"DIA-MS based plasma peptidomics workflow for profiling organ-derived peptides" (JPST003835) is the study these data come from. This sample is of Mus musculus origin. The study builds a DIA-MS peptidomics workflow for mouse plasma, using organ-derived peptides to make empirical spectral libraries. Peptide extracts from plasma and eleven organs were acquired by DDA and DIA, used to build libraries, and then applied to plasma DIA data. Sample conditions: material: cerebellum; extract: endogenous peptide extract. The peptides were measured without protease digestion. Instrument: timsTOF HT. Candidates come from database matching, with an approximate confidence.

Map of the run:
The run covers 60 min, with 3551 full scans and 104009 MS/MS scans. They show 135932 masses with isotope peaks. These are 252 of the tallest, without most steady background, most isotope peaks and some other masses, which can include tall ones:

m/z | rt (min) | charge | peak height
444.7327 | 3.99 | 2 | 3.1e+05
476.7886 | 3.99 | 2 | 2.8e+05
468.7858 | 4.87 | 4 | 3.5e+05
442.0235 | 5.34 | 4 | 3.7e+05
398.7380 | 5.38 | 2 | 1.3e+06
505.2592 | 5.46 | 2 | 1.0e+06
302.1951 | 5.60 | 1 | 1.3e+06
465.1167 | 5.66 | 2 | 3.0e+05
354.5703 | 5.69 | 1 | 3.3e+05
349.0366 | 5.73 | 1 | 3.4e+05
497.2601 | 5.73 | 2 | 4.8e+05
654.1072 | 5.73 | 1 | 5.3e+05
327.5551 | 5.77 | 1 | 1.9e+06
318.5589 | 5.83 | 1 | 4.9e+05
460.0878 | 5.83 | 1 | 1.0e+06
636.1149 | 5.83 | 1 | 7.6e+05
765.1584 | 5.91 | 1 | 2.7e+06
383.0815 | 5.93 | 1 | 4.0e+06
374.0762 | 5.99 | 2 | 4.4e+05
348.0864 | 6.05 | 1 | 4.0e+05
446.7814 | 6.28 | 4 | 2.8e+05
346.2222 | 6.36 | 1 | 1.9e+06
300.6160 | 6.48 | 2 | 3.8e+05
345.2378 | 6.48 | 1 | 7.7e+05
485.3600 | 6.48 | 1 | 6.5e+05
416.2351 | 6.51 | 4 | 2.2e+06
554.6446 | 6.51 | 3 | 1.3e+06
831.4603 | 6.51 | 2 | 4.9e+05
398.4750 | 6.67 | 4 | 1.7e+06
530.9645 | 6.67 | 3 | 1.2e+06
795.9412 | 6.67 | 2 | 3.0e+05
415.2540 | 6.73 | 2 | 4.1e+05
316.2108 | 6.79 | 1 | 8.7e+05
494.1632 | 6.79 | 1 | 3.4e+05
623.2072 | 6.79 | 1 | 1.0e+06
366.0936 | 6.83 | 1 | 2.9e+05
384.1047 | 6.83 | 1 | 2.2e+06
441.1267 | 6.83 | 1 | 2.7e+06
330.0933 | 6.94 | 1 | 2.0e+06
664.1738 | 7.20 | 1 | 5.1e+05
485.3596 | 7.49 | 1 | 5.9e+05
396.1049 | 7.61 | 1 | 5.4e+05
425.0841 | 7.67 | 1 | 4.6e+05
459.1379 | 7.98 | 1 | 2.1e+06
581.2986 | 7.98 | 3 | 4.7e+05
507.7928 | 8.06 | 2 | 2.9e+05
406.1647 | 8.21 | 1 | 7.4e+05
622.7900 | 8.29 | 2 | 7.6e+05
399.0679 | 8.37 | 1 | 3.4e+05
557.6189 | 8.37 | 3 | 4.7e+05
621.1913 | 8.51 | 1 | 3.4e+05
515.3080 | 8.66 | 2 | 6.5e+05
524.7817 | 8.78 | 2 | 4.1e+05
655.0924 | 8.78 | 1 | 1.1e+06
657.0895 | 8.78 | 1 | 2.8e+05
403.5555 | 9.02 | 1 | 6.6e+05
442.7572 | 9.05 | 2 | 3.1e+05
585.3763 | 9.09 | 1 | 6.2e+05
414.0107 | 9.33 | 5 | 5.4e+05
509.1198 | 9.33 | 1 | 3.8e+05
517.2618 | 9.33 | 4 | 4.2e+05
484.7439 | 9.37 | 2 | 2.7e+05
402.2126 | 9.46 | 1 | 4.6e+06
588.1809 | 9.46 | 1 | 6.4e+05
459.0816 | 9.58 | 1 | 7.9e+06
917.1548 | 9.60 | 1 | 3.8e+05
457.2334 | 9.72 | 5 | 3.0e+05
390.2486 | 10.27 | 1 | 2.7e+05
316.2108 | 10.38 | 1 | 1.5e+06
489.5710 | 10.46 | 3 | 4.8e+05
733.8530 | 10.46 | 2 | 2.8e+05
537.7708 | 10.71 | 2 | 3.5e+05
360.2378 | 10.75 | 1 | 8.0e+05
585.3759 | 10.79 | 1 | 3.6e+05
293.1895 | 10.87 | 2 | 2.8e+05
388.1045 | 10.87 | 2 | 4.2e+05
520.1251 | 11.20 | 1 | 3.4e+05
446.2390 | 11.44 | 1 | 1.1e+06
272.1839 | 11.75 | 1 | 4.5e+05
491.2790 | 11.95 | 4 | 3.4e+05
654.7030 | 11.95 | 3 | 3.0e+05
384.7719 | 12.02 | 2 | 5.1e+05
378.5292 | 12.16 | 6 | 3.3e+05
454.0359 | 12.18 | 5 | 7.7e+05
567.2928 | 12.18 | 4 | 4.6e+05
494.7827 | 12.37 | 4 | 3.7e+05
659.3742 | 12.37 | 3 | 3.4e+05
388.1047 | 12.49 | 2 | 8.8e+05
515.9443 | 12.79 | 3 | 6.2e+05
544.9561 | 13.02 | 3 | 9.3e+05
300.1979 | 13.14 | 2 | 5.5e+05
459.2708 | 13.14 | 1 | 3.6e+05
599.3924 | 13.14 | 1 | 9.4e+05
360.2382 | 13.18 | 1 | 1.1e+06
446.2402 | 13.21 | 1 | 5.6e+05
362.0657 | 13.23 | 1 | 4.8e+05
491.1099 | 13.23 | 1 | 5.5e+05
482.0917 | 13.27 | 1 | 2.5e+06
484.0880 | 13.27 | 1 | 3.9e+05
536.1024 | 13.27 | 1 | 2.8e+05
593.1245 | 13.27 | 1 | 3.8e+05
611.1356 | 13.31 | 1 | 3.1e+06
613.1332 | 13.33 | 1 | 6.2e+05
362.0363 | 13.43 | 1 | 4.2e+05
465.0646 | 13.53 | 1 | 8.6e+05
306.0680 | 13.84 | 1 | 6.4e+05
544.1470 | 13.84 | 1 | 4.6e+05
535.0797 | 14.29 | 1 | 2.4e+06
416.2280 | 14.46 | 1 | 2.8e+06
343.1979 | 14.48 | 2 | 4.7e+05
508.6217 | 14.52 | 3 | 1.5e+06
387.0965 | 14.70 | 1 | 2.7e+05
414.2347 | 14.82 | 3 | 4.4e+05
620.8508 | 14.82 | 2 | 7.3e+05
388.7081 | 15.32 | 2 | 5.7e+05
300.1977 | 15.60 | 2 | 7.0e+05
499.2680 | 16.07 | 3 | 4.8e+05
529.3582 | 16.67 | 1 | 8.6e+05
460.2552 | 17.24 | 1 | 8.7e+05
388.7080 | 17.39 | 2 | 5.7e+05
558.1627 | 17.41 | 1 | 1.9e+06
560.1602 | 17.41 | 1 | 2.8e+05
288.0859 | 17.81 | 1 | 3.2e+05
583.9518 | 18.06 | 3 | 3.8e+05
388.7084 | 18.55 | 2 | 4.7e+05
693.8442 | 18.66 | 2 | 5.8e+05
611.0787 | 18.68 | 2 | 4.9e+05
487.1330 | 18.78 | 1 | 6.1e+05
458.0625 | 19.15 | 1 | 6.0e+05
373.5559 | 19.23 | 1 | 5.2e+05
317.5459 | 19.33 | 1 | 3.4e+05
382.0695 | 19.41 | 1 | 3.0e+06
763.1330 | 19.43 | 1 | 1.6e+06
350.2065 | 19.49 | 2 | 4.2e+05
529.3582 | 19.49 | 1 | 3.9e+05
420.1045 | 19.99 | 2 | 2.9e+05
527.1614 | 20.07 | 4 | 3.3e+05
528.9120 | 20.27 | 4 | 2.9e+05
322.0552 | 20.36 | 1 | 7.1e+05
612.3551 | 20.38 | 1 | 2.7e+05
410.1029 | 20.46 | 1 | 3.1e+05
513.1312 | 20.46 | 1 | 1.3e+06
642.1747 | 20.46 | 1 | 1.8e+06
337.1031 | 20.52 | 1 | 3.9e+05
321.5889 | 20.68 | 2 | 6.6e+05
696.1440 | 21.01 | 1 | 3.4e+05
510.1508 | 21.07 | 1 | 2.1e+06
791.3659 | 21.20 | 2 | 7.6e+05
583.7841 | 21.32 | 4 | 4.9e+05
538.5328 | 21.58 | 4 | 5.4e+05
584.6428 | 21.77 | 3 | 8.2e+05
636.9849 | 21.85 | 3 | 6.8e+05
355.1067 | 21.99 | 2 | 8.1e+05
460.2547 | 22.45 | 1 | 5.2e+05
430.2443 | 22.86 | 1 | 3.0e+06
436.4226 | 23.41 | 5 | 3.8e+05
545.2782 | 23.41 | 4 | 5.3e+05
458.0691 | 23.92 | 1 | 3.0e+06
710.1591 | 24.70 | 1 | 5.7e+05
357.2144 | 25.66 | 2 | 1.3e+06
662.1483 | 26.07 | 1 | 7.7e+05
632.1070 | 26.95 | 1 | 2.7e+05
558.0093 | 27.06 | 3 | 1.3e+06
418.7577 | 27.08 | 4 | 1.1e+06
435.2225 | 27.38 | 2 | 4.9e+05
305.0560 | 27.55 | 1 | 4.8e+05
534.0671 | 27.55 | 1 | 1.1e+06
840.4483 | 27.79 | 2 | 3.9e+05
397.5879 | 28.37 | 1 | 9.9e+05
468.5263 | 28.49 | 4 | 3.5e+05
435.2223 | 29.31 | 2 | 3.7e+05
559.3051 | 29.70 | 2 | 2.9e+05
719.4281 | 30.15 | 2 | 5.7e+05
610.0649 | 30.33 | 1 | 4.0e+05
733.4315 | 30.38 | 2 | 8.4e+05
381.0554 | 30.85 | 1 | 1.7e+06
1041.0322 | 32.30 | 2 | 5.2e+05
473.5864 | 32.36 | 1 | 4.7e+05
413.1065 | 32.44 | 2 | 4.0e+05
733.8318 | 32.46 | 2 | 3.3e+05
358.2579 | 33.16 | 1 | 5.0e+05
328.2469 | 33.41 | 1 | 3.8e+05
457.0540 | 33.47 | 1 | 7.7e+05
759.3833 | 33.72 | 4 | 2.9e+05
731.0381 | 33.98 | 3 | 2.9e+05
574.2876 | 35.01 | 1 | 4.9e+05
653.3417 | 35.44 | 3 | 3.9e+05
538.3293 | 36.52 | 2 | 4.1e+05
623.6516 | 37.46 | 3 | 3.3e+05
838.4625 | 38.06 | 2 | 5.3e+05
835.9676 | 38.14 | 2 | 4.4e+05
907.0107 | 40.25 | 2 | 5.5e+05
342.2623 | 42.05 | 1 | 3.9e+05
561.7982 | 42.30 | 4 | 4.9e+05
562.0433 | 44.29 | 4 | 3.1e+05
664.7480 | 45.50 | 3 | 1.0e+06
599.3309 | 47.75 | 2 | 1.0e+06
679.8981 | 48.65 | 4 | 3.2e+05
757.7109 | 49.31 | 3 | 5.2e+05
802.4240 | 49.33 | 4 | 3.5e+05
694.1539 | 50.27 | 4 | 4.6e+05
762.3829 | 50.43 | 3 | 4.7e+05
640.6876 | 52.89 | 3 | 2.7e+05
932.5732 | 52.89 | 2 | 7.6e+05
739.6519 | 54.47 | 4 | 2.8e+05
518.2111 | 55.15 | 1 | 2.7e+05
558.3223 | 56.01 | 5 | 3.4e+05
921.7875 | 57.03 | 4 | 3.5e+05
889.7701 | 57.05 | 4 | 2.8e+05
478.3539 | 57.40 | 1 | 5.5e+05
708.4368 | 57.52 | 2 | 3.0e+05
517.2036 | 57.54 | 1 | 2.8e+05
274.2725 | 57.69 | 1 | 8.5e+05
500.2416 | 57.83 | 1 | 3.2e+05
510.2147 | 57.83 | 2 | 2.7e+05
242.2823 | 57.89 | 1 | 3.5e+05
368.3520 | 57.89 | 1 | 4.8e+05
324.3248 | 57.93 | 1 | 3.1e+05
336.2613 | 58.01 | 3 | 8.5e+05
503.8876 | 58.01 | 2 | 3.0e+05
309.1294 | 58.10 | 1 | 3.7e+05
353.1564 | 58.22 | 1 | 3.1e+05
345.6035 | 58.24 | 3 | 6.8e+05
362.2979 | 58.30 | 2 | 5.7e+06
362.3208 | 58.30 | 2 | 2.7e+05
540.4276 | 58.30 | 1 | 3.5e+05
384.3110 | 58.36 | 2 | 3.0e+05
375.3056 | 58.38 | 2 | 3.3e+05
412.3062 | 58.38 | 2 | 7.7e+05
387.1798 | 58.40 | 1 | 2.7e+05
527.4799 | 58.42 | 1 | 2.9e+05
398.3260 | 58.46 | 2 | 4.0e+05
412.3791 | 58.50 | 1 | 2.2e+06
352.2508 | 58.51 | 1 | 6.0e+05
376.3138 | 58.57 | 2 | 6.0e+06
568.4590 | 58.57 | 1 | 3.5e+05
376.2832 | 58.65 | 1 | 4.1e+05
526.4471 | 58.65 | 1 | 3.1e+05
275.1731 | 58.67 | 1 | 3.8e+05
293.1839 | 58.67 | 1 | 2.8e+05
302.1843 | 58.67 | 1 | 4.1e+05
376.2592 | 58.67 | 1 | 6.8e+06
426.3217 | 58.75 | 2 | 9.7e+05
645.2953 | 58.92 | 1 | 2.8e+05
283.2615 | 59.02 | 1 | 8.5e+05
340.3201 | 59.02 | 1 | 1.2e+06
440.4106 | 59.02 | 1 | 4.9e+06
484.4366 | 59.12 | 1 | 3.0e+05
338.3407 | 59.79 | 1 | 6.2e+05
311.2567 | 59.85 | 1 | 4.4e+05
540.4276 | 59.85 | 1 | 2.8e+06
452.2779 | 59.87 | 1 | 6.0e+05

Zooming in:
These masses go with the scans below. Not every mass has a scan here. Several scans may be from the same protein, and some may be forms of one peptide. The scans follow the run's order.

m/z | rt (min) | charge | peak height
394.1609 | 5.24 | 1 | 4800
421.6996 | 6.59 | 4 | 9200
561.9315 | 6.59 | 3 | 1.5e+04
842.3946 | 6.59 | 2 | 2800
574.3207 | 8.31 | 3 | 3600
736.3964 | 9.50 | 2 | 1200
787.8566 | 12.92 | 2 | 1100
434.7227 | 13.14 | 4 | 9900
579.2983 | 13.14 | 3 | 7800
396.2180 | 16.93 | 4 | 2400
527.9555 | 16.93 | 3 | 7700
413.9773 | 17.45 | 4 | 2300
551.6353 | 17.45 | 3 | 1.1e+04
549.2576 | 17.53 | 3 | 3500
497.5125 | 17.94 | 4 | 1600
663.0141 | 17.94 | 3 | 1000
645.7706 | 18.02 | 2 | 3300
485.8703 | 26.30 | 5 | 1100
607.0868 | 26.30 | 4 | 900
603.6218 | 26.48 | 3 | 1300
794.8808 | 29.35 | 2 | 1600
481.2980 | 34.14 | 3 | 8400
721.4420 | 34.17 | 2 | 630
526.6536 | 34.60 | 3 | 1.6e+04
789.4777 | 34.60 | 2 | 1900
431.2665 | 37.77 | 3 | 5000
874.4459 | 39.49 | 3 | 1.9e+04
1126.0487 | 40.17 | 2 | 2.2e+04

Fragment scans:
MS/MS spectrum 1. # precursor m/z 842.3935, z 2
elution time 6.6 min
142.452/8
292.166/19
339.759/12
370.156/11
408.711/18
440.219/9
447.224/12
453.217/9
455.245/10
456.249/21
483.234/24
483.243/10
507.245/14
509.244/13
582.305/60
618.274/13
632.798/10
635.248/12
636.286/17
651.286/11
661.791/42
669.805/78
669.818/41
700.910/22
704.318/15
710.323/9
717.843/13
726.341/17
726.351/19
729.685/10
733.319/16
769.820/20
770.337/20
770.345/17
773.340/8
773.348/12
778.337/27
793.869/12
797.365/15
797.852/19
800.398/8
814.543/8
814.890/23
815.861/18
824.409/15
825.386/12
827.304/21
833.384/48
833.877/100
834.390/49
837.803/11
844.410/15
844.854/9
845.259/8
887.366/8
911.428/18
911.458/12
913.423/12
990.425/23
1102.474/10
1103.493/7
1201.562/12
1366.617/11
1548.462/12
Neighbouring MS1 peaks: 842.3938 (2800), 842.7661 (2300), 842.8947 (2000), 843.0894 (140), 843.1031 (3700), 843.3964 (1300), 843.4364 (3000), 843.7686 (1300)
Best candidate: TMLHVNSQHESEGSK
P(correct): 99%
Matched peaks: {"447.224": "b8-H2O++", "455.245": "a4", "483.234": "b4", "507.245": "y5", "582.305": "b5", "618.274": "y6-H2O", "632.798": "b11++", "636.286": "y6", "669.805": "y12++", "717.843": "y13-NH3++", "726.351": "y13++", "773.340": "y7", "833.384": "precursor-H2O++", "833.877": "precursor-NH3++", "911.428": "b8", "1102.474": "y10", "1201.562": "y11"}

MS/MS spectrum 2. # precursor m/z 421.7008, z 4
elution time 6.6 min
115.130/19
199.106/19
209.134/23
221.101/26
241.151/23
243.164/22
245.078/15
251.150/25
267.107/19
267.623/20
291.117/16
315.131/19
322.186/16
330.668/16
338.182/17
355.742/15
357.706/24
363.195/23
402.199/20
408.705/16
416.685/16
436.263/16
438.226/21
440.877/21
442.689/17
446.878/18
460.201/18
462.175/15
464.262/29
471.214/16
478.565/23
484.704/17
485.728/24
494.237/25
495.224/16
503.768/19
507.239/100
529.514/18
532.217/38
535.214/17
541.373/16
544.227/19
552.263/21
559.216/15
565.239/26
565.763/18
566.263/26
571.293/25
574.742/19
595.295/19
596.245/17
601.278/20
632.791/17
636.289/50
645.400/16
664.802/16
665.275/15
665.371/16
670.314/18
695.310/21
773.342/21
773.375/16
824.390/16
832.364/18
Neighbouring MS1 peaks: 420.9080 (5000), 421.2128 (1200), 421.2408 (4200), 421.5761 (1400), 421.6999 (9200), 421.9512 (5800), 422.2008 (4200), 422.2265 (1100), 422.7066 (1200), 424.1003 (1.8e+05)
Same neutral mass as scan 1, at another charge and at about the same time. The peaks in common include that scan's b11++, y5, y6 and y7.
Best candidate: TMLHVNSQHESEGSK
P(correct): 90%
Matched peaks: {"402.199": "y4-H2O", "442.689": "y8-NH3++", "446.878": "y12+++", "507.239": "y5", "601.278": "y11++", "632.791": "b11++", "636.289": "y6", "773.342": "y7"}

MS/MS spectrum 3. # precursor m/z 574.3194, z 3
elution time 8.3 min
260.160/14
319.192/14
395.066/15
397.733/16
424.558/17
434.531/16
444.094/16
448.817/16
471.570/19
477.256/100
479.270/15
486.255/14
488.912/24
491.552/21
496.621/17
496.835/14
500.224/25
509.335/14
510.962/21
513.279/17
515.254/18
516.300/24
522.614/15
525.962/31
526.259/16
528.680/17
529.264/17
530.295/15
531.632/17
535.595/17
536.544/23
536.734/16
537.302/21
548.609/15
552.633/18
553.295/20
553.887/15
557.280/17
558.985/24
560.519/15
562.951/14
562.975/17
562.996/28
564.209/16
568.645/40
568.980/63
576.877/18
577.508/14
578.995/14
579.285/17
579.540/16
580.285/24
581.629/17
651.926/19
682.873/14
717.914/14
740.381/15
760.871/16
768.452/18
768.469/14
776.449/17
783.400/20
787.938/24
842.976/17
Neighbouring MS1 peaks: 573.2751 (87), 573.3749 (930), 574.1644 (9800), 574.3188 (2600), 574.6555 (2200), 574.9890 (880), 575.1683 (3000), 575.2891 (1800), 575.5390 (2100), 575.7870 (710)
Best candidate: NQKRGLAPQNKPELQ
P(correct): 90%
Matched peaks: {"260.160": "y2", "477.256": "y8++", "486.255": "y4", "568.645": "precursor-NH3+++", "568.980": "precursor-NH3+++ isotope", "768.452": "b7", "787.938": "b14++"}

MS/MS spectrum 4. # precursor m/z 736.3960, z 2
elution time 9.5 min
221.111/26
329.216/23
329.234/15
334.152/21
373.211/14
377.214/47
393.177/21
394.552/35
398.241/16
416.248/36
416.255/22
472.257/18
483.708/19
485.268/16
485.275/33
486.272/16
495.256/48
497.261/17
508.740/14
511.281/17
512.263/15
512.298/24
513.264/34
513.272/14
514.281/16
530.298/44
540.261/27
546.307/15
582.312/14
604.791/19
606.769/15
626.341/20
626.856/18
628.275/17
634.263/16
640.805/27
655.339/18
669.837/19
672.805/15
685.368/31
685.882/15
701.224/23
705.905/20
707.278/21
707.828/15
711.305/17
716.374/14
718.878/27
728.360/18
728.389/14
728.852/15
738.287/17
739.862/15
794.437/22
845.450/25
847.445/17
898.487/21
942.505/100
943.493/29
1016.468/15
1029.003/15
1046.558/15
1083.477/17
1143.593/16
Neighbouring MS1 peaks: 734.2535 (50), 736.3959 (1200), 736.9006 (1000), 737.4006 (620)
Best candidate: KSISNPPGSNLRTT
P(correct): 90%
Matched peaks: {"221.111": "y2", "329.216": "b3", "377.214": "y3", "398.241": "b4-H2O", "416.248": "b4", "513.264": "b5-NH3", "530.298": "b5", "626.341": "b12++", "845.450": "y8", "942.505": "y9", "1143.593": "y11"}

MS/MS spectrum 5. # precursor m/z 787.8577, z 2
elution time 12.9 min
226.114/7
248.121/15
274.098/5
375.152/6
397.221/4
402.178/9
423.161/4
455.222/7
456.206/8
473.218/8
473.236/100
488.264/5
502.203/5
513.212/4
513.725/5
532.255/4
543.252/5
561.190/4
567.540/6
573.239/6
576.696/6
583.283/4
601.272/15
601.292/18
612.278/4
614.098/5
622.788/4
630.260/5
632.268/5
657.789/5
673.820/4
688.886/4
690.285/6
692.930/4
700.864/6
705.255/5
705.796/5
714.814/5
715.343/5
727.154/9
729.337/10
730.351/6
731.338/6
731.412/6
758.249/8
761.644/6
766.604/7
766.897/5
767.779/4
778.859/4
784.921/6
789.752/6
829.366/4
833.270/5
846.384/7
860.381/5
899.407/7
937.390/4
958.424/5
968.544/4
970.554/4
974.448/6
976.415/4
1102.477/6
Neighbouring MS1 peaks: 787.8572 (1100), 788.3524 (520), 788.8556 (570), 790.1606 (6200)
Best candidate: AAMGAAQGAMNQPQTQ
P(correct): 99%
Matched peaks: {"248.121": "y2", "402.178": "b5", "455.222": "y4-H2O", "456.206": "y4-NH3", "473.218": "b6", "473.236": "y4", "583.283": "y5-H2O", "601.272": "b7", "601.292": "y5", "715.343": "y6", "729.337": "b9", "778.859": "precursor-H2O++", "829.366": "y7-NH3", "846.384": "y7", "860.381": "b10", "899.407": "y8-H2O", "974.448": "y9", "1102.477": "b12"}

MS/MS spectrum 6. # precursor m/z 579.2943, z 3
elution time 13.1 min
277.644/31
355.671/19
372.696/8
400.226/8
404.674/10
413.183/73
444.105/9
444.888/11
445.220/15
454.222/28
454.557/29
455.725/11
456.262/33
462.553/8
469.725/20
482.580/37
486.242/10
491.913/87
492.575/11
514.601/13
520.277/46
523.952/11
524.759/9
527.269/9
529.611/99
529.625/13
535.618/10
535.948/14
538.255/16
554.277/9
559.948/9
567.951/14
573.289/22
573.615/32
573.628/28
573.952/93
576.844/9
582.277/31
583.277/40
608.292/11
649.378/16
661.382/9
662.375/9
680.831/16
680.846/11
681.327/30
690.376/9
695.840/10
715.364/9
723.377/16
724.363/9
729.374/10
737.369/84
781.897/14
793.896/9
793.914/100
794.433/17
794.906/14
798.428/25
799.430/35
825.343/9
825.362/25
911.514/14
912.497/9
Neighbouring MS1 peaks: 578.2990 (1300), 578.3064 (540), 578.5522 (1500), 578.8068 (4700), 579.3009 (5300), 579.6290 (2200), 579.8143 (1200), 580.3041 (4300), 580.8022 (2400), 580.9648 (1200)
Best candidate: SSRNHQDLHRELLM
P(correct): 99%
Matched peaks: {"355.671": "b6++", "404.674": "b7-NH3++", "413.183": "b7++", "445.220": "b4", "456.262": "y7++", "469.725": "b8++", "538.255": "b9++", "554.277": "a5", "573.289": "precursor-H2O+++", "573.615": "precursor-NH3+++", "573.628": "precursor-H2O+++ isotope", "582.277": "b5", "680.831": "b11++", "737.369": "b12++", "793.914": "b13++", "798.428": "y6", "825.362": "b7", "911.514": "y7"}

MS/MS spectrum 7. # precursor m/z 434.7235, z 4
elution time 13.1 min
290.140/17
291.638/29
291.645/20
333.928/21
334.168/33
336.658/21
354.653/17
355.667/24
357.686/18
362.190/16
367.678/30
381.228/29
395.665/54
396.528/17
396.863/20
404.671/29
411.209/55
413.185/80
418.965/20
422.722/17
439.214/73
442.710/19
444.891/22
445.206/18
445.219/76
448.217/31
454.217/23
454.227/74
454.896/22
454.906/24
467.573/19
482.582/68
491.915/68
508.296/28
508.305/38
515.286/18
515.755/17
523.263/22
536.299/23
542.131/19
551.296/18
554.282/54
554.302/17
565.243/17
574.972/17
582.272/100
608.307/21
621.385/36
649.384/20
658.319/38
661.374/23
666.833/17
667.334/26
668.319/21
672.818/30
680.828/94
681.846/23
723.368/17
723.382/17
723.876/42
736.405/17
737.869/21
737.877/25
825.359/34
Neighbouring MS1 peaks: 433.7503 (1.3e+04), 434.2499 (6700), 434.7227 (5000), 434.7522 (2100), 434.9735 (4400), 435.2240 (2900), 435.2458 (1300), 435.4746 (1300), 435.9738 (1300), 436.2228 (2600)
The same neutral mass as scan 6, in a different charge state and at about the same time. Recurring here: that scan's b4, b5, b6++, b7, b7++ and b11++.
Best candidate: SSRNHQDLHRELLM
P(correct): 99%
Matched peaks: {"291.638": "b5++", "355.667": "b6++", "404.671": "b7-NH3++", "411.209": "b10+++", "413.185": "b7++", "445.219": "b4", "454.217": "b11+++", "491.915": "b12+++", "554.282": "a5", "565.243": "b5-NH3", "582.272": "b5", "661.374": "y5", "680.828": "b11++", "825.359": "b7"}

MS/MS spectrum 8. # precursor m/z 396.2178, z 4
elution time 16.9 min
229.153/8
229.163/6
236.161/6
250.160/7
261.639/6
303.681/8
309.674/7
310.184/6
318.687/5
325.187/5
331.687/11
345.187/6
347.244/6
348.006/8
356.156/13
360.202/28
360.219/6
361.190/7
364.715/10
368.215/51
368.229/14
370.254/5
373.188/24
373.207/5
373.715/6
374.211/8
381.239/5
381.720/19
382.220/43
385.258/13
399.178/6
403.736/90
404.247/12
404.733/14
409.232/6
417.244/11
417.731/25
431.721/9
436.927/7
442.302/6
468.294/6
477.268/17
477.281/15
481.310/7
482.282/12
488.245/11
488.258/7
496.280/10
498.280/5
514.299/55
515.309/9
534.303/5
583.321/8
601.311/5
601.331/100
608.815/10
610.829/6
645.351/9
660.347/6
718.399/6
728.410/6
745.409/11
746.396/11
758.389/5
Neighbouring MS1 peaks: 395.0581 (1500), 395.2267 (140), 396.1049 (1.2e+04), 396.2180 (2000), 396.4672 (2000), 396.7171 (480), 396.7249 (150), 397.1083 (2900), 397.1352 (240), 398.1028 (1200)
Best candidate: RVRSYTAFSERPL
P(correct): 99%
Matched peaks: {"229.153": "y2", "250.160": "b4++", "331.687": "b5++", "368.229": "y3-NH3", "373.207": "b6-H2O++", "382.220": "b6++", "385.258": "y3", "417.731": "b7++", "482.282": "b4-NH3", "496.280": "y4-H2O", "514.299": "y4", "583.321": "y5-H2O", "601.331": "y5", "645.351": "b5-NH3", "745.409": "b6-H2O", "746.396": "b6-NH3"}

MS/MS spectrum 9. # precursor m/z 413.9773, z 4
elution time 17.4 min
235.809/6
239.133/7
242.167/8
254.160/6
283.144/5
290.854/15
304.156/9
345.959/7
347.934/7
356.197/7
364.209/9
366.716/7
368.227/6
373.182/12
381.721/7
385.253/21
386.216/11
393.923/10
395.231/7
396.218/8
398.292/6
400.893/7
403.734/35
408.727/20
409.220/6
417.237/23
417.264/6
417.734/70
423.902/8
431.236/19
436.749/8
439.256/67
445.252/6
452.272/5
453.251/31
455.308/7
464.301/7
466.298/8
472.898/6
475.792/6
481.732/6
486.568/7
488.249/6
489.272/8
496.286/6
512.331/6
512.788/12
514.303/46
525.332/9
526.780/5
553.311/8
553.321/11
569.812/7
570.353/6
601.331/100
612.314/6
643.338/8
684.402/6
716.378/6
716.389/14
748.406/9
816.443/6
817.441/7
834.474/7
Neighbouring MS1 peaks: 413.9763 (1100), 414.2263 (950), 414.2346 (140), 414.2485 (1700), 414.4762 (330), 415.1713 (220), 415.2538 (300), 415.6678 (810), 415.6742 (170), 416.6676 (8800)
Against scan 8, the neutral mass is about 71.04 Da heavier. Shared peaks include scan 8's y3, y4 and y5. Shifted by that mass, divided by the ion's charge: that scan's b6++ to 417.734 (b7++ here), b7++ to 453.251 (b8++ here).
Best candidate: ARVRSYTAFSERPL
P(correct): 90%
Matched peaks: {"254.160": "internal RP", "368.227": "y3-NH3", "373.182": "internal SER", "385.253": "y3", "396.218": "y13++++", "408.727": "b7-H2O++", "409.220": "b7-NH3++", "417.734": "b7++", "453.251": "b8++", "466.298": "b4-NH3", "496.286": "y4-H2O", "514.303": "y4", "526.780": "b9++", "553.321": "b5-NH3", "570.353": "b5", "601.331": "y5", "716.389": "b6-NH3", "748.406": "y6", "816.443": "b7-H2O", "817.441": "b7-NH3", "834.474": "b7"}

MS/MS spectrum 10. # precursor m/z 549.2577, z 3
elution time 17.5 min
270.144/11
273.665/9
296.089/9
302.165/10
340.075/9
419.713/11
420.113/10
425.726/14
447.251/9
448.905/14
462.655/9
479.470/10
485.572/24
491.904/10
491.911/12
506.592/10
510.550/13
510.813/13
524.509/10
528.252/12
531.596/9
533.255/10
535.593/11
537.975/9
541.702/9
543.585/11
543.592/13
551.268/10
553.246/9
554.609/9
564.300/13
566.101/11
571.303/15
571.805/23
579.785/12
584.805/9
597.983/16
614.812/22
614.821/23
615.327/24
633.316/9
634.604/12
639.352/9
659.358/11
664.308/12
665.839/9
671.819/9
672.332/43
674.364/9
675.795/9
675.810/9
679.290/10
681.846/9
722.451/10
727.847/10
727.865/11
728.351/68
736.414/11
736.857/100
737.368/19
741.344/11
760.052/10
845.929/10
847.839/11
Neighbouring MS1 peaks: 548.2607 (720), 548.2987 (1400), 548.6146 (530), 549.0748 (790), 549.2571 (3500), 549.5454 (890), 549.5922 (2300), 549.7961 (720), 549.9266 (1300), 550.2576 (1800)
Best candidate: [Acetyl]-MEDSYKDRTSLMK
P(correct): 90%
Matched peaks: {"425.726": "y7++", "543.585": "precursor-NH3+++", "571.303": "y9++", "614.821": "y10++", "615.327": "y10++ isotope", "672.332": "y11++", "675.810": "b11-H2O++", "727.847": "y12-H2O++", "728.351": "y12-NH3++", "736.857": "y12++"}

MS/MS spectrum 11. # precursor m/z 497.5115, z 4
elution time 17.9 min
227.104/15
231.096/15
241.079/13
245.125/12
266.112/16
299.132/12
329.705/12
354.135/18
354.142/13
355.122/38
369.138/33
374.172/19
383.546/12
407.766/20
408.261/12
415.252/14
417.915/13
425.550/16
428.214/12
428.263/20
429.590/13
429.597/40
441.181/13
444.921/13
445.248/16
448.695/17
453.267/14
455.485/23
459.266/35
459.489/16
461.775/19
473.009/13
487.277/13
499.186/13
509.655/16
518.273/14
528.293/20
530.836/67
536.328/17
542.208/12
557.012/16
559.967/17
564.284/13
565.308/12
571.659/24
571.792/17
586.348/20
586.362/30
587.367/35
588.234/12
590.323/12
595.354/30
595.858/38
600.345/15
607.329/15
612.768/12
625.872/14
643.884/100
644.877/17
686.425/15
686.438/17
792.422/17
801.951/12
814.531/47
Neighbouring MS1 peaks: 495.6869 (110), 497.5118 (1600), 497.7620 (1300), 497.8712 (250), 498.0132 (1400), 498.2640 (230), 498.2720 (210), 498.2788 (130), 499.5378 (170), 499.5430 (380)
Best candidate: EEQENAPEFVKVKGNLR
P(correct): 99%
Matched peaks: {"231.096": "a2", "241.079": "b2-H2O", "369.138": "b3-H2O", "374.172": "internal PEF", "407.766": "y7++", "429.590": "y11+++", "453.267": "y12+++", "459.266": "y4", "530.836": "y9++", "586.348": "y10-H2O++", "587.367": "y5", "595.354": "y10++", "595.858": "y10++ isotope", "643.884": "y11++", "686.425": "y6", "792.422": "y14-NH3++", "814.531": "y7"}

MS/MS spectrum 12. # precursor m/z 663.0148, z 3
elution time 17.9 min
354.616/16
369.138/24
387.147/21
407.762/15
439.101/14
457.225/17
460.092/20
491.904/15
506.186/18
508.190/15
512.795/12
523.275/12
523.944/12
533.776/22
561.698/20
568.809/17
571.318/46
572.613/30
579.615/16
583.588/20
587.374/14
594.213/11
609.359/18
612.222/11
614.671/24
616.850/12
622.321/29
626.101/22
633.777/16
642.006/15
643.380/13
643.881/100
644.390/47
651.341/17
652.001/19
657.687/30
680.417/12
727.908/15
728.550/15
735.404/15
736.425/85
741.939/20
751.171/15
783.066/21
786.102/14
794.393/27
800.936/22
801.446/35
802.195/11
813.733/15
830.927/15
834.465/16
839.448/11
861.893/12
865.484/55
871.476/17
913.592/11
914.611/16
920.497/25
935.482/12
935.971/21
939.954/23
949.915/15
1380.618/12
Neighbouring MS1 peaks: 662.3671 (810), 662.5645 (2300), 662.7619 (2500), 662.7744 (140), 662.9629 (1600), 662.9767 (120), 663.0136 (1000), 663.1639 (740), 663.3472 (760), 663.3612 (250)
Best candidate: EEQENAPEFVKVKGNLR
P(correct): 90%
Matched peaks: {"369.138": "b3-H2O", "387.147": "b3", "407.762": "y7++", "612.222": "b5-H2O", "643.881": "y11++", "727.908": "y13-NH3++", "736.425": "y13++", "800.936": "y14++", "913.592": "y8", "920.497": "y16-H2O++"}

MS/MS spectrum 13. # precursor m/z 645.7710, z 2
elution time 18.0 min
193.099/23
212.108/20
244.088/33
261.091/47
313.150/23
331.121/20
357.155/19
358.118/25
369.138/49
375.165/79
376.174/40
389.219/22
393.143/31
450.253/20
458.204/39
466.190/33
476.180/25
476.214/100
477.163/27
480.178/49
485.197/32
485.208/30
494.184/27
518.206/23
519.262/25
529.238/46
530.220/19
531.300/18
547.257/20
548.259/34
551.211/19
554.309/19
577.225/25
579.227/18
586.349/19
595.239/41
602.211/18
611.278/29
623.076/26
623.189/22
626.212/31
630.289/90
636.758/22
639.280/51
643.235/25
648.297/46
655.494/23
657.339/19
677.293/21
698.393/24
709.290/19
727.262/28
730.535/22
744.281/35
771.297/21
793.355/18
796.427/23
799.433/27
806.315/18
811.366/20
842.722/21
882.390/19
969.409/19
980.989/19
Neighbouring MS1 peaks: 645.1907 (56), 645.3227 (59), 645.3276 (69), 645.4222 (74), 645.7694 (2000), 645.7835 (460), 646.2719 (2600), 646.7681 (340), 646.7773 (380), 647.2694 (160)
Best candidate: ATPNYTYSNEM
P(correct): 90%
Matched peaks: {"261.091": "y2-H2O", "313.150": "internal TPN", "331.121": "internal SNE", "375.165": "internal PNY", "393.143": "y3", "466.190": "internal TYSN", "476.214": "internal TPNY", "480.178": "y4", "494.184": "internal YSNE", "529.238": "b5-H2O", "530.220": "b5-NH3", "547.257": "b5", "626.212": "y5-NH3", "630.289": "b6-H2O", "636.758": "precursor-H2O++", "639.280": "internal PNYTY", "643.235": "y5", "648.297": "b6", "727.262": "y6-NH3", "744.281": "y6", "793.355": "b7-H2O", "811.366": "b7"}

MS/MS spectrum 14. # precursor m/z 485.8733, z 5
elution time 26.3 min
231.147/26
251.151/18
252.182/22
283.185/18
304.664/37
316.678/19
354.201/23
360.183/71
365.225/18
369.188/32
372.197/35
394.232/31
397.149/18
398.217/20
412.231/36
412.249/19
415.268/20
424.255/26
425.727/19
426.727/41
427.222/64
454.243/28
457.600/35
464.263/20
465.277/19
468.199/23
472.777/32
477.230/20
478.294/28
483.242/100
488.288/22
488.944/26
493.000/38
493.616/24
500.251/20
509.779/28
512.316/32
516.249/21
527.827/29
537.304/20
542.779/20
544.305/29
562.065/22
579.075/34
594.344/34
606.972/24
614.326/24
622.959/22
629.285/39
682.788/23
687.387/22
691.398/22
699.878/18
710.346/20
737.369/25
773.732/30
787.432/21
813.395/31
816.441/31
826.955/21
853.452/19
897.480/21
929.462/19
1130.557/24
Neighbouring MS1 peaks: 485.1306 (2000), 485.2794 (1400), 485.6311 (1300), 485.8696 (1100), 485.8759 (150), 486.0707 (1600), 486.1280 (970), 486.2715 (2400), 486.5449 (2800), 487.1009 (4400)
Best candidate: [Acetyl]-AAARHSTLDFKLGAKADGEAILK
P(correct): 90%
Matched peaks: {"360.183": "b7-H2O++", "369.188": "b7++", "412.231": "b4", "425.727": "b8++", "464.263": "y9-NH3++", "472.777": "y9++", "483.242": "b9++", "537.304": "b15+++", "737.369": "b7", "816.441": "y8"}

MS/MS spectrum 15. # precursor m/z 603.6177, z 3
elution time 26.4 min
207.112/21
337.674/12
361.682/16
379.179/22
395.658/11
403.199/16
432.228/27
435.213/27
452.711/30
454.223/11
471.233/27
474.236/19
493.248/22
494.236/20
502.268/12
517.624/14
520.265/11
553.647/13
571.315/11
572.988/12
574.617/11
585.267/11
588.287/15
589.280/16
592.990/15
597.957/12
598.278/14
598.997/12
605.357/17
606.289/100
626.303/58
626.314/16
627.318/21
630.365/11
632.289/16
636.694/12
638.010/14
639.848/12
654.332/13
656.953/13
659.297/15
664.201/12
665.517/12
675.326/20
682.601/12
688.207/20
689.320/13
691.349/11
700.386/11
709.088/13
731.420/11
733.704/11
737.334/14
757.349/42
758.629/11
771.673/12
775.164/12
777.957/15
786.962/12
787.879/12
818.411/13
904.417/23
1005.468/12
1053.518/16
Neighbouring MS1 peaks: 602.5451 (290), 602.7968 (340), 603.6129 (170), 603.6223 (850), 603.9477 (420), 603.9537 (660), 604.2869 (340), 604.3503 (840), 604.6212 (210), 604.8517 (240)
Best candidate: SFKENPTTFMGHYLH
P(correct): 99%
Matched peaks: {"207.112": "a2", "379.179": "y6++", "432.228": "y3", "452.711": "y7++", "474.236": "b4-H2O", "494.236": "y8-H2O++", "588.287": "b5-H2O", "606.289": "b5", "626.303": "y5", "689.320": "b12++", "757.349": "y6", "787.879": "y13++", "904.417": "y7", "1005.468": "y8"}

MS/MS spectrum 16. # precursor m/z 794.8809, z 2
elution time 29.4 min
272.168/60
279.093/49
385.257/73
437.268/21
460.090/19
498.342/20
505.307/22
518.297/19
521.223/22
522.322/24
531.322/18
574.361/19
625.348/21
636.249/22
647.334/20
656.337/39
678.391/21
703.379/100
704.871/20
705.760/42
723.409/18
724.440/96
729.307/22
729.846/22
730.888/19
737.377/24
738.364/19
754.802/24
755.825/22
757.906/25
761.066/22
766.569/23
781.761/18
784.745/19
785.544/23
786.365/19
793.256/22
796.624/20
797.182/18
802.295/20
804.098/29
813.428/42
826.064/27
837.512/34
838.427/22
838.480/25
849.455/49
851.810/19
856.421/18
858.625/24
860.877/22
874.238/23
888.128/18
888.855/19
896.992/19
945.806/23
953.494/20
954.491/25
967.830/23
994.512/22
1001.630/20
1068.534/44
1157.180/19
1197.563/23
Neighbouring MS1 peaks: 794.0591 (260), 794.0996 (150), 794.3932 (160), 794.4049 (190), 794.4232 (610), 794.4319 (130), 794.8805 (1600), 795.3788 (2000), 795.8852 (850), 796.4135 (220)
Best candidate: DYIEDDNPELIRP
P(correct): 99%
Matched peaks: {"272.168": "y2", "279.093": "b2", "385.257": "y3", "498.342": "y4", "521.223": "b4", "636.249": "b5", "724.440": "y6", "737.377": "y12++", "786.365": "precursor-NH3++", "838.480": "y7", "953.494": "y8", "1068.534": "y9", "1197.563": "y10"}

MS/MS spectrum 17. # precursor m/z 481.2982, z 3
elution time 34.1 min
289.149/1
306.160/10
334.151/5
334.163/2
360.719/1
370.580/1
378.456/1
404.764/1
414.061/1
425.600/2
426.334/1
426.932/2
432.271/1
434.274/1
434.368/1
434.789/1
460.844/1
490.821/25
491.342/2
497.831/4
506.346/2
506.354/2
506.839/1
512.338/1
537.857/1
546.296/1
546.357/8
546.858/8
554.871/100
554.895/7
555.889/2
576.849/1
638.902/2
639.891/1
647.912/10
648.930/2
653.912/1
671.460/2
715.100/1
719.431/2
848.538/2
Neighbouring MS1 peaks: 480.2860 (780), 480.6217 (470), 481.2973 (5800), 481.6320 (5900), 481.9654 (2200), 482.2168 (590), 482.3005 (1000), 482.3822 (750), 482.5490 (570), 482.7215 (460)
Best candidate: FWPARLAARLLK
P(correct): 90%
Matched peaks: {"306.160": "a2", "497.831": "y9-NH3++", "506.346": "y9++", "546.357": "y10-NH3++", "546.858": "y10-NH3++ isotope", "554.871": "y10++", "647.912": "y11++", "671.460": "y6"}

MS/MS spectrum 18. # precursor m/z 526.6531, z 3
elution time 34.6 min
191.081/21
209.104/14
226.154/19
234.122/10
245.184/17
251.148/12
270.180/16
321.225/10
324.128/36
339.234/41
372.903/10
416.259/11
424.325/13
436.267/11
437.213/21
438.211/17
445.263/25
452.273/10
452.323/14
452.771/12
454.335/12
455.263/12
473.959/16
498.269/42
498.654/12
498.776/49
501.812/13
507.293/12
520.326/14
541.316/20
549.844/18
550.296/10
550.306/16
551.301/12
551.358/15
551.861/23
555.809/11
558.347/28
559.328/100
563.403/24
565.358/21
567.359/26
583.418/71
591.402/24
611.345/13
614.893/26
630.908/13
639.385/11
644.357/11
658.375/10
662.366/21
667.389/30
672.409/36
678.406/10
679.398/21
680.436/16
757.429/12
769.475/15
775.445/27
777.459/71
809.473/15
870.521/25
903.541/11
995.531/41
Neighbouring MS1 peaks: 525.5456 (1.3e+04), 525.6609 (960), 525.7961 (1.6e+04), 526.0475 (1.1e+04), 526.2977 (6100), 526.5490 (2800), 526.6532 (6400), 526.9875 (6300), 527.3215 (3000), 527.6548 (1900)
Best candidate: SMVKLIHADPKLLL
P(correct): 99%
Matched peaks: {"191.081": "a2", "245.184": "y2", "324.128": "internal HAD", "437.213": "internal IHAD", "445.263": "y8-NH3++", "452.323": "internal PKLL", "454.335": "internal VKLI", "498.269": "b9++", "501.812": "y9-NH3++", "541.316": "b5-H2O", "558.347": "y10-NH3++", "559.328": "b5", "583.418": "y5", "630.908": "y11++", "658.375": "b12-H2O++", "667.389": "b12++", "672.409": "b6", "680.436": "y12++", "769.475": "y7", "809.473": "b7", "995.531": "b9"}

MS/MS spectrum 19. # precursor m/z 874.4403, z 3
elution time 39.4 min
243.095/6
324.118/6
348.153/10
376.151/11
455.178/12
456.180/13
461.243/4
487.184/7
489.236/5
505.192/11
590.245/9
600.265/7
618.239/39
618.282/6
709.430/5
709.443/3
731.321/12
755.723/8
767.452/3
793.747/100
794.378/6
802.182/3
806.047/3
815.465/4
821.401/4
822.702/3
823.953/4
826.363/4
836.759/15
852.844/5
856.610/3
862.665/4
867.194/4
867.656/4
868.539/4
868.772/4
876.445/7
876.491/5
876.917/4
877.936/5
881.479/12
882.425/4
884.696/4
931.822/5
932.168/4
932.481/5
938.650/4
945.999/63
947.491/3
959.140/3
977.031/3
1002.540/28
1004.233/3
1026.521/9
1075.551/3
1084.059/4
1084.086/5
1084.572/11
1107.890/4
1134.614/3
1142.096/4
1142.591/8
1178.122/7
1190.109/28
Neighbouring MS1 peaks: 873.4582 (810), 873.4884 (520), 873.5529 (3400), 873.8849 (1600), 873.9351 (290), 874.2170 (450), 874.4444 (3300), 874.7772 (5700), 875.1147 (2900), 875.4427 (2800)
Best candidate: [Acetyl]-AEPDYIEDDNPELIRPQKLINP
P(correct): 90%
Matched peaks: {"243.095": "b2", "376.151": "internal PDY", "455.178": "b4", "489.236": "internal PDYI", "505.192": "internal EPDY", "590.245": "a5", "618.239": "b5", "709.430": "y12++", "731.321": "b6", "793.747": "y20+++", "823.953": "y14++", "836.759": "y21+++", "868.772": "precursor-NH3+++", "881.479": "y15++", "945.999": "y16++", "1002.540": "y17++", "1075.551": "y18-NH3++", "1084.086": "y18++", "1190.109": "y20++"}

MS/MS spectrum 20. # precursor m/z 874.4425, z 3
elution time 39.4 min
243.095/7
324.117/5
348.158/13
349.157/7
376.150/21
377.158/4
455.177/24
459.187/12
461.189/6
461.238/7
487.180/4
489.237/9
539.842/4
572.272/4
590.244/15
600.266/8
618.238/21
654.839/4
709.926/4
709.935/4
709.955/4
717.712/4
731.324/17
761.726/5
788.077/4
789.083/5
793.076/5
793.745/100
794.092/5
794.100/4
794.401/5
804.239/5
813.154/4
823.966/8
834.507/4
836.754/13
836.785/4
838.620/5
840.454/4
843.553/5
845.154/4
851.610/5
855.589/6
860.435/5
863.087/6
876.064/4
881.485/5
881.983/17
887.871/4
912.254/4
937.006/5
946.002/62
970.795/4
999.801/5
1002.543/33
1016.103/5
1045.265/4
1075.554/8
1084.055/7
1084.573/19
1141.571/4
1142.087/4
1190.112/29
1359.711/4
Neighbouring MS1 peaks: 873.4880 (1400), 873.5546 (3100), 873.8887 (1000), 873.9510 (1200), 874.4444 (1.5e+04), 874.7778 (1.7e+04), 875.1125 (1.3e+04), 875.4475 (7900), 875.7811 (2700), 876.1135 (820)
Same precursor as scan 19 and at about the same time. Shared peaks include that scan's b6, y14++, y15++, y16++, y17++, y20++, y20+++ and y21+++.
Best candidate: [Acetyl]-AEPDYIEDDNPELIRPQKLINP
P(correct): 90%
Matched peaks: {"243.095": "b2", "376.150": "internal PDY", "455.177": "b4", "489.237": "internal PDYI", "539.842": "y9++", "590.244": "a5", "618.238": "b5", "731.324": "b6", "793.745": "y20+++", "823.966": "y14++", "836.754": "y21+++", "881.485": "y15++", "937.006": "y16-H2O++", "946.002": "y16++", "1002.543": "y17++", "1075.554": "y18-NH3++", "1084.055": "y18++", "1141.571": "y19++", "1190.112": "y20++"}

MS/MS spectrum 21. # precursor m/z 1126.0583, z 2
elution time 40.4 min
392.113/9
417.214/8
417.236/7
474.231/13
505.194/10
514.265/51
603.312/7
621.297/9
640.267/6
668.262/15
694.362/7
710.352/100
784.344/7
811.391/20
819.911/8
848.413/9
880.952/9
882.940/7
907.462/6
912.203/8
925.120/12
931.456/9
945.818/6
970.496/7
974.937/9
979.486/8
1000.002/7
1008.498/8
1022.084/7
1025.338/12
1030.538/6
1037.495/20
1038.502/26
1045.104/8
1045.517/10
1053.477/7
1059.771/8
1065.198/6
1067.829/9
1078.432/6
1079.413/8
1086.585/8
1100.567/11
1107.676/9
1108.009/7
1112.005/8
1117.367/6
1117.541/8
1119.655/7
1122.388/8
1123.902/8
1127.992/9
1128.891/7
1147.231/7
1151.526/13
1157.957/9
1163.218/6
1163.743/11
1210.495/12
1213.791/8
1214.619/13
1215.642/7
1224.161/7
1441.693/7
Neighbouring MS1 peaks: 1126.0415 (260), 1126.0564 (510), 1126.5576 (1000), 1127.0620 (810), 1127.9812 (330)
Best candidate: [Acetyl]-SKQQPTQFINPETPGYVGFA
P(correct): 90%
Matched peaks: {"417.214": "internal PGYV", "514.265": "b4", "694.362": "b6-H2O", "710.352": "y7", "811.391": "y8", "819.911": "b14++", "848.413": "b15++", "970.496": "b17-H2O++", "979.486": "b17++", "1037.495": "y10", "1100.567": "b9", "1117.541": "precursor-NH3++", "1151.526": "y11", "1214.619": "b10"}

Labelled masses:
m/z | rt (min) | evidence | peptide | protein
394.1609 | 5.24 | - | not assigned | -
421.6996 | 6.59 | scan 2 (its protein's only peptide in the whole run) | TMLHVNSQHESEGSK | Mapk1ip1 (rests on one peptide)
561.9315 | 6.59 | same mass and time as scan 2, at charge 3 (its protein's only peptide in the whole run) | TMLHVNSQHESEGSK | Mapk1ip1 (rests on one peptide)
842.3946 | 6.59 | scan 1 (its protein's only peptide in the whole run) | TMLHVNSQHESEGSK | Mapk1ip1 (rests on one peptide)
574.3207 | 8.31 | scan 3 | NQKRGLAPQNKPELQ | Fam107b
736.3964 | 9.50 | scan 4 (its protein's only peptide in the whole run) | KSISNPPGSNLRTT | Wnk1 (rests on one peptide)
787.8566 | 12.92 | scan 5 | AAMGAAQGAMNQPQTQ | Scamp5
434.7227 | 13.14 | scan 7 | SSRNHQDLHRELLM | Fam107b
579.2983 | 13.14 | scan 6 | SSRNHQDLHRELLM | Fam107b
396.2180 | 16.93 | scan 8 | RVRSYTAFSERPL | Fbxo9
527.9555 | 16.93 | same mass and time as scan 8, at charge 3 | RVRSYTAFSERPL | Fbxo9
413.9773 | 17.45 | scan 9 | ARVRSYTAFSERPL | Fbxo9
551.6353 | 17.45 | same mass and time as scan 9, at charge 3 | ARVRSYTAFSERPL | Fbxo9
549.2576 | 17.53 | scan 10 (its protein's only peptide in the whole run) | [Acetyl]-MEDSYKDRTSLMK | Sv2c (rests on one peptide)
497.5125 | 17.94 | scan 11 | EEQENAPEFVKVKGNLR | Fam107b
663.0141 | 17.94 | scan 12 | EEQENAPEFVKVKGNLR | Fam107b
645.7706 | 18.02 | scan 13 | ATPNYTYSNEM | Scamp5
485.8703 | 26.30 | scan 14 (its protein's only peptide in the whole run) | [Acetyl]-AAARHSTLDFKLGAKADGEAILK | Sms (rests on one peptide)
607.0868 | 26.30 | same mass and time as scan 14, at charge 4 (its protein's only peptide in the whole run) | [Acetyl]-AAARHSTLDFKLGAKADGEAILK | Sms (rests on one peptide)
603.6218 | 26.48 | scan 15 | SFKENPTTFMGHYLH | Alb
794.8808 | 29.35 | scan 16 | DYIEDDNPELIRP | Fam107b
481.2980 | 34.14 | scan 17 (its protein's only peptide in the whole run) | FWPARLAARLLK | Opa1 (rests on one peptide)
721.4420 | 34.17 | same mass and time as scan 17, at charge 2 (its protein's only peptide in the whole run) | FWPARLAARLLK | Opa1 (rests on one peptide)
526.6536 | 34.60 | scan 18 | SMVKLIHADPKLLL | Nf1
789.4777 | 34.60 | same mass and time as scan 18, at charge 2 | SMVKLIHADPKLLL | Nf1
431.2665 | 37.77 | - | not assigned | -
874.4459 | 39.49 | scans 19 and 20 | [Acetyl]-AEPDYIEDDNPELIRPQKLINP | Fam107b
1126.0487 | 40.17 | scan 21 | [Acetyl]-SKQQPTQFINPETPGYVGFA | Septin2

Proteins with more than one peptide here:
- Scans 3, 6, 7, 11, 12, 16, 19 and 20: 5 peptides of Protein FAM107B (Fam107b, Q3TGF2). These scans cover residues 2-23, 26-54 and 103-119 of its 131 residues.
- Scans 5 and 13: 2 peptides of Secretory carrier-associated membrane protein 5 (Scamp5, Q9JKD3). These scans cover residues 207-222 and 225-235 of its 235 residues.
- Scans 8 and 9: 2 peptides of F-box only protein 9 (Fbxo9, Q8BK06). These scans cover residues 424-437 of its 437 residues.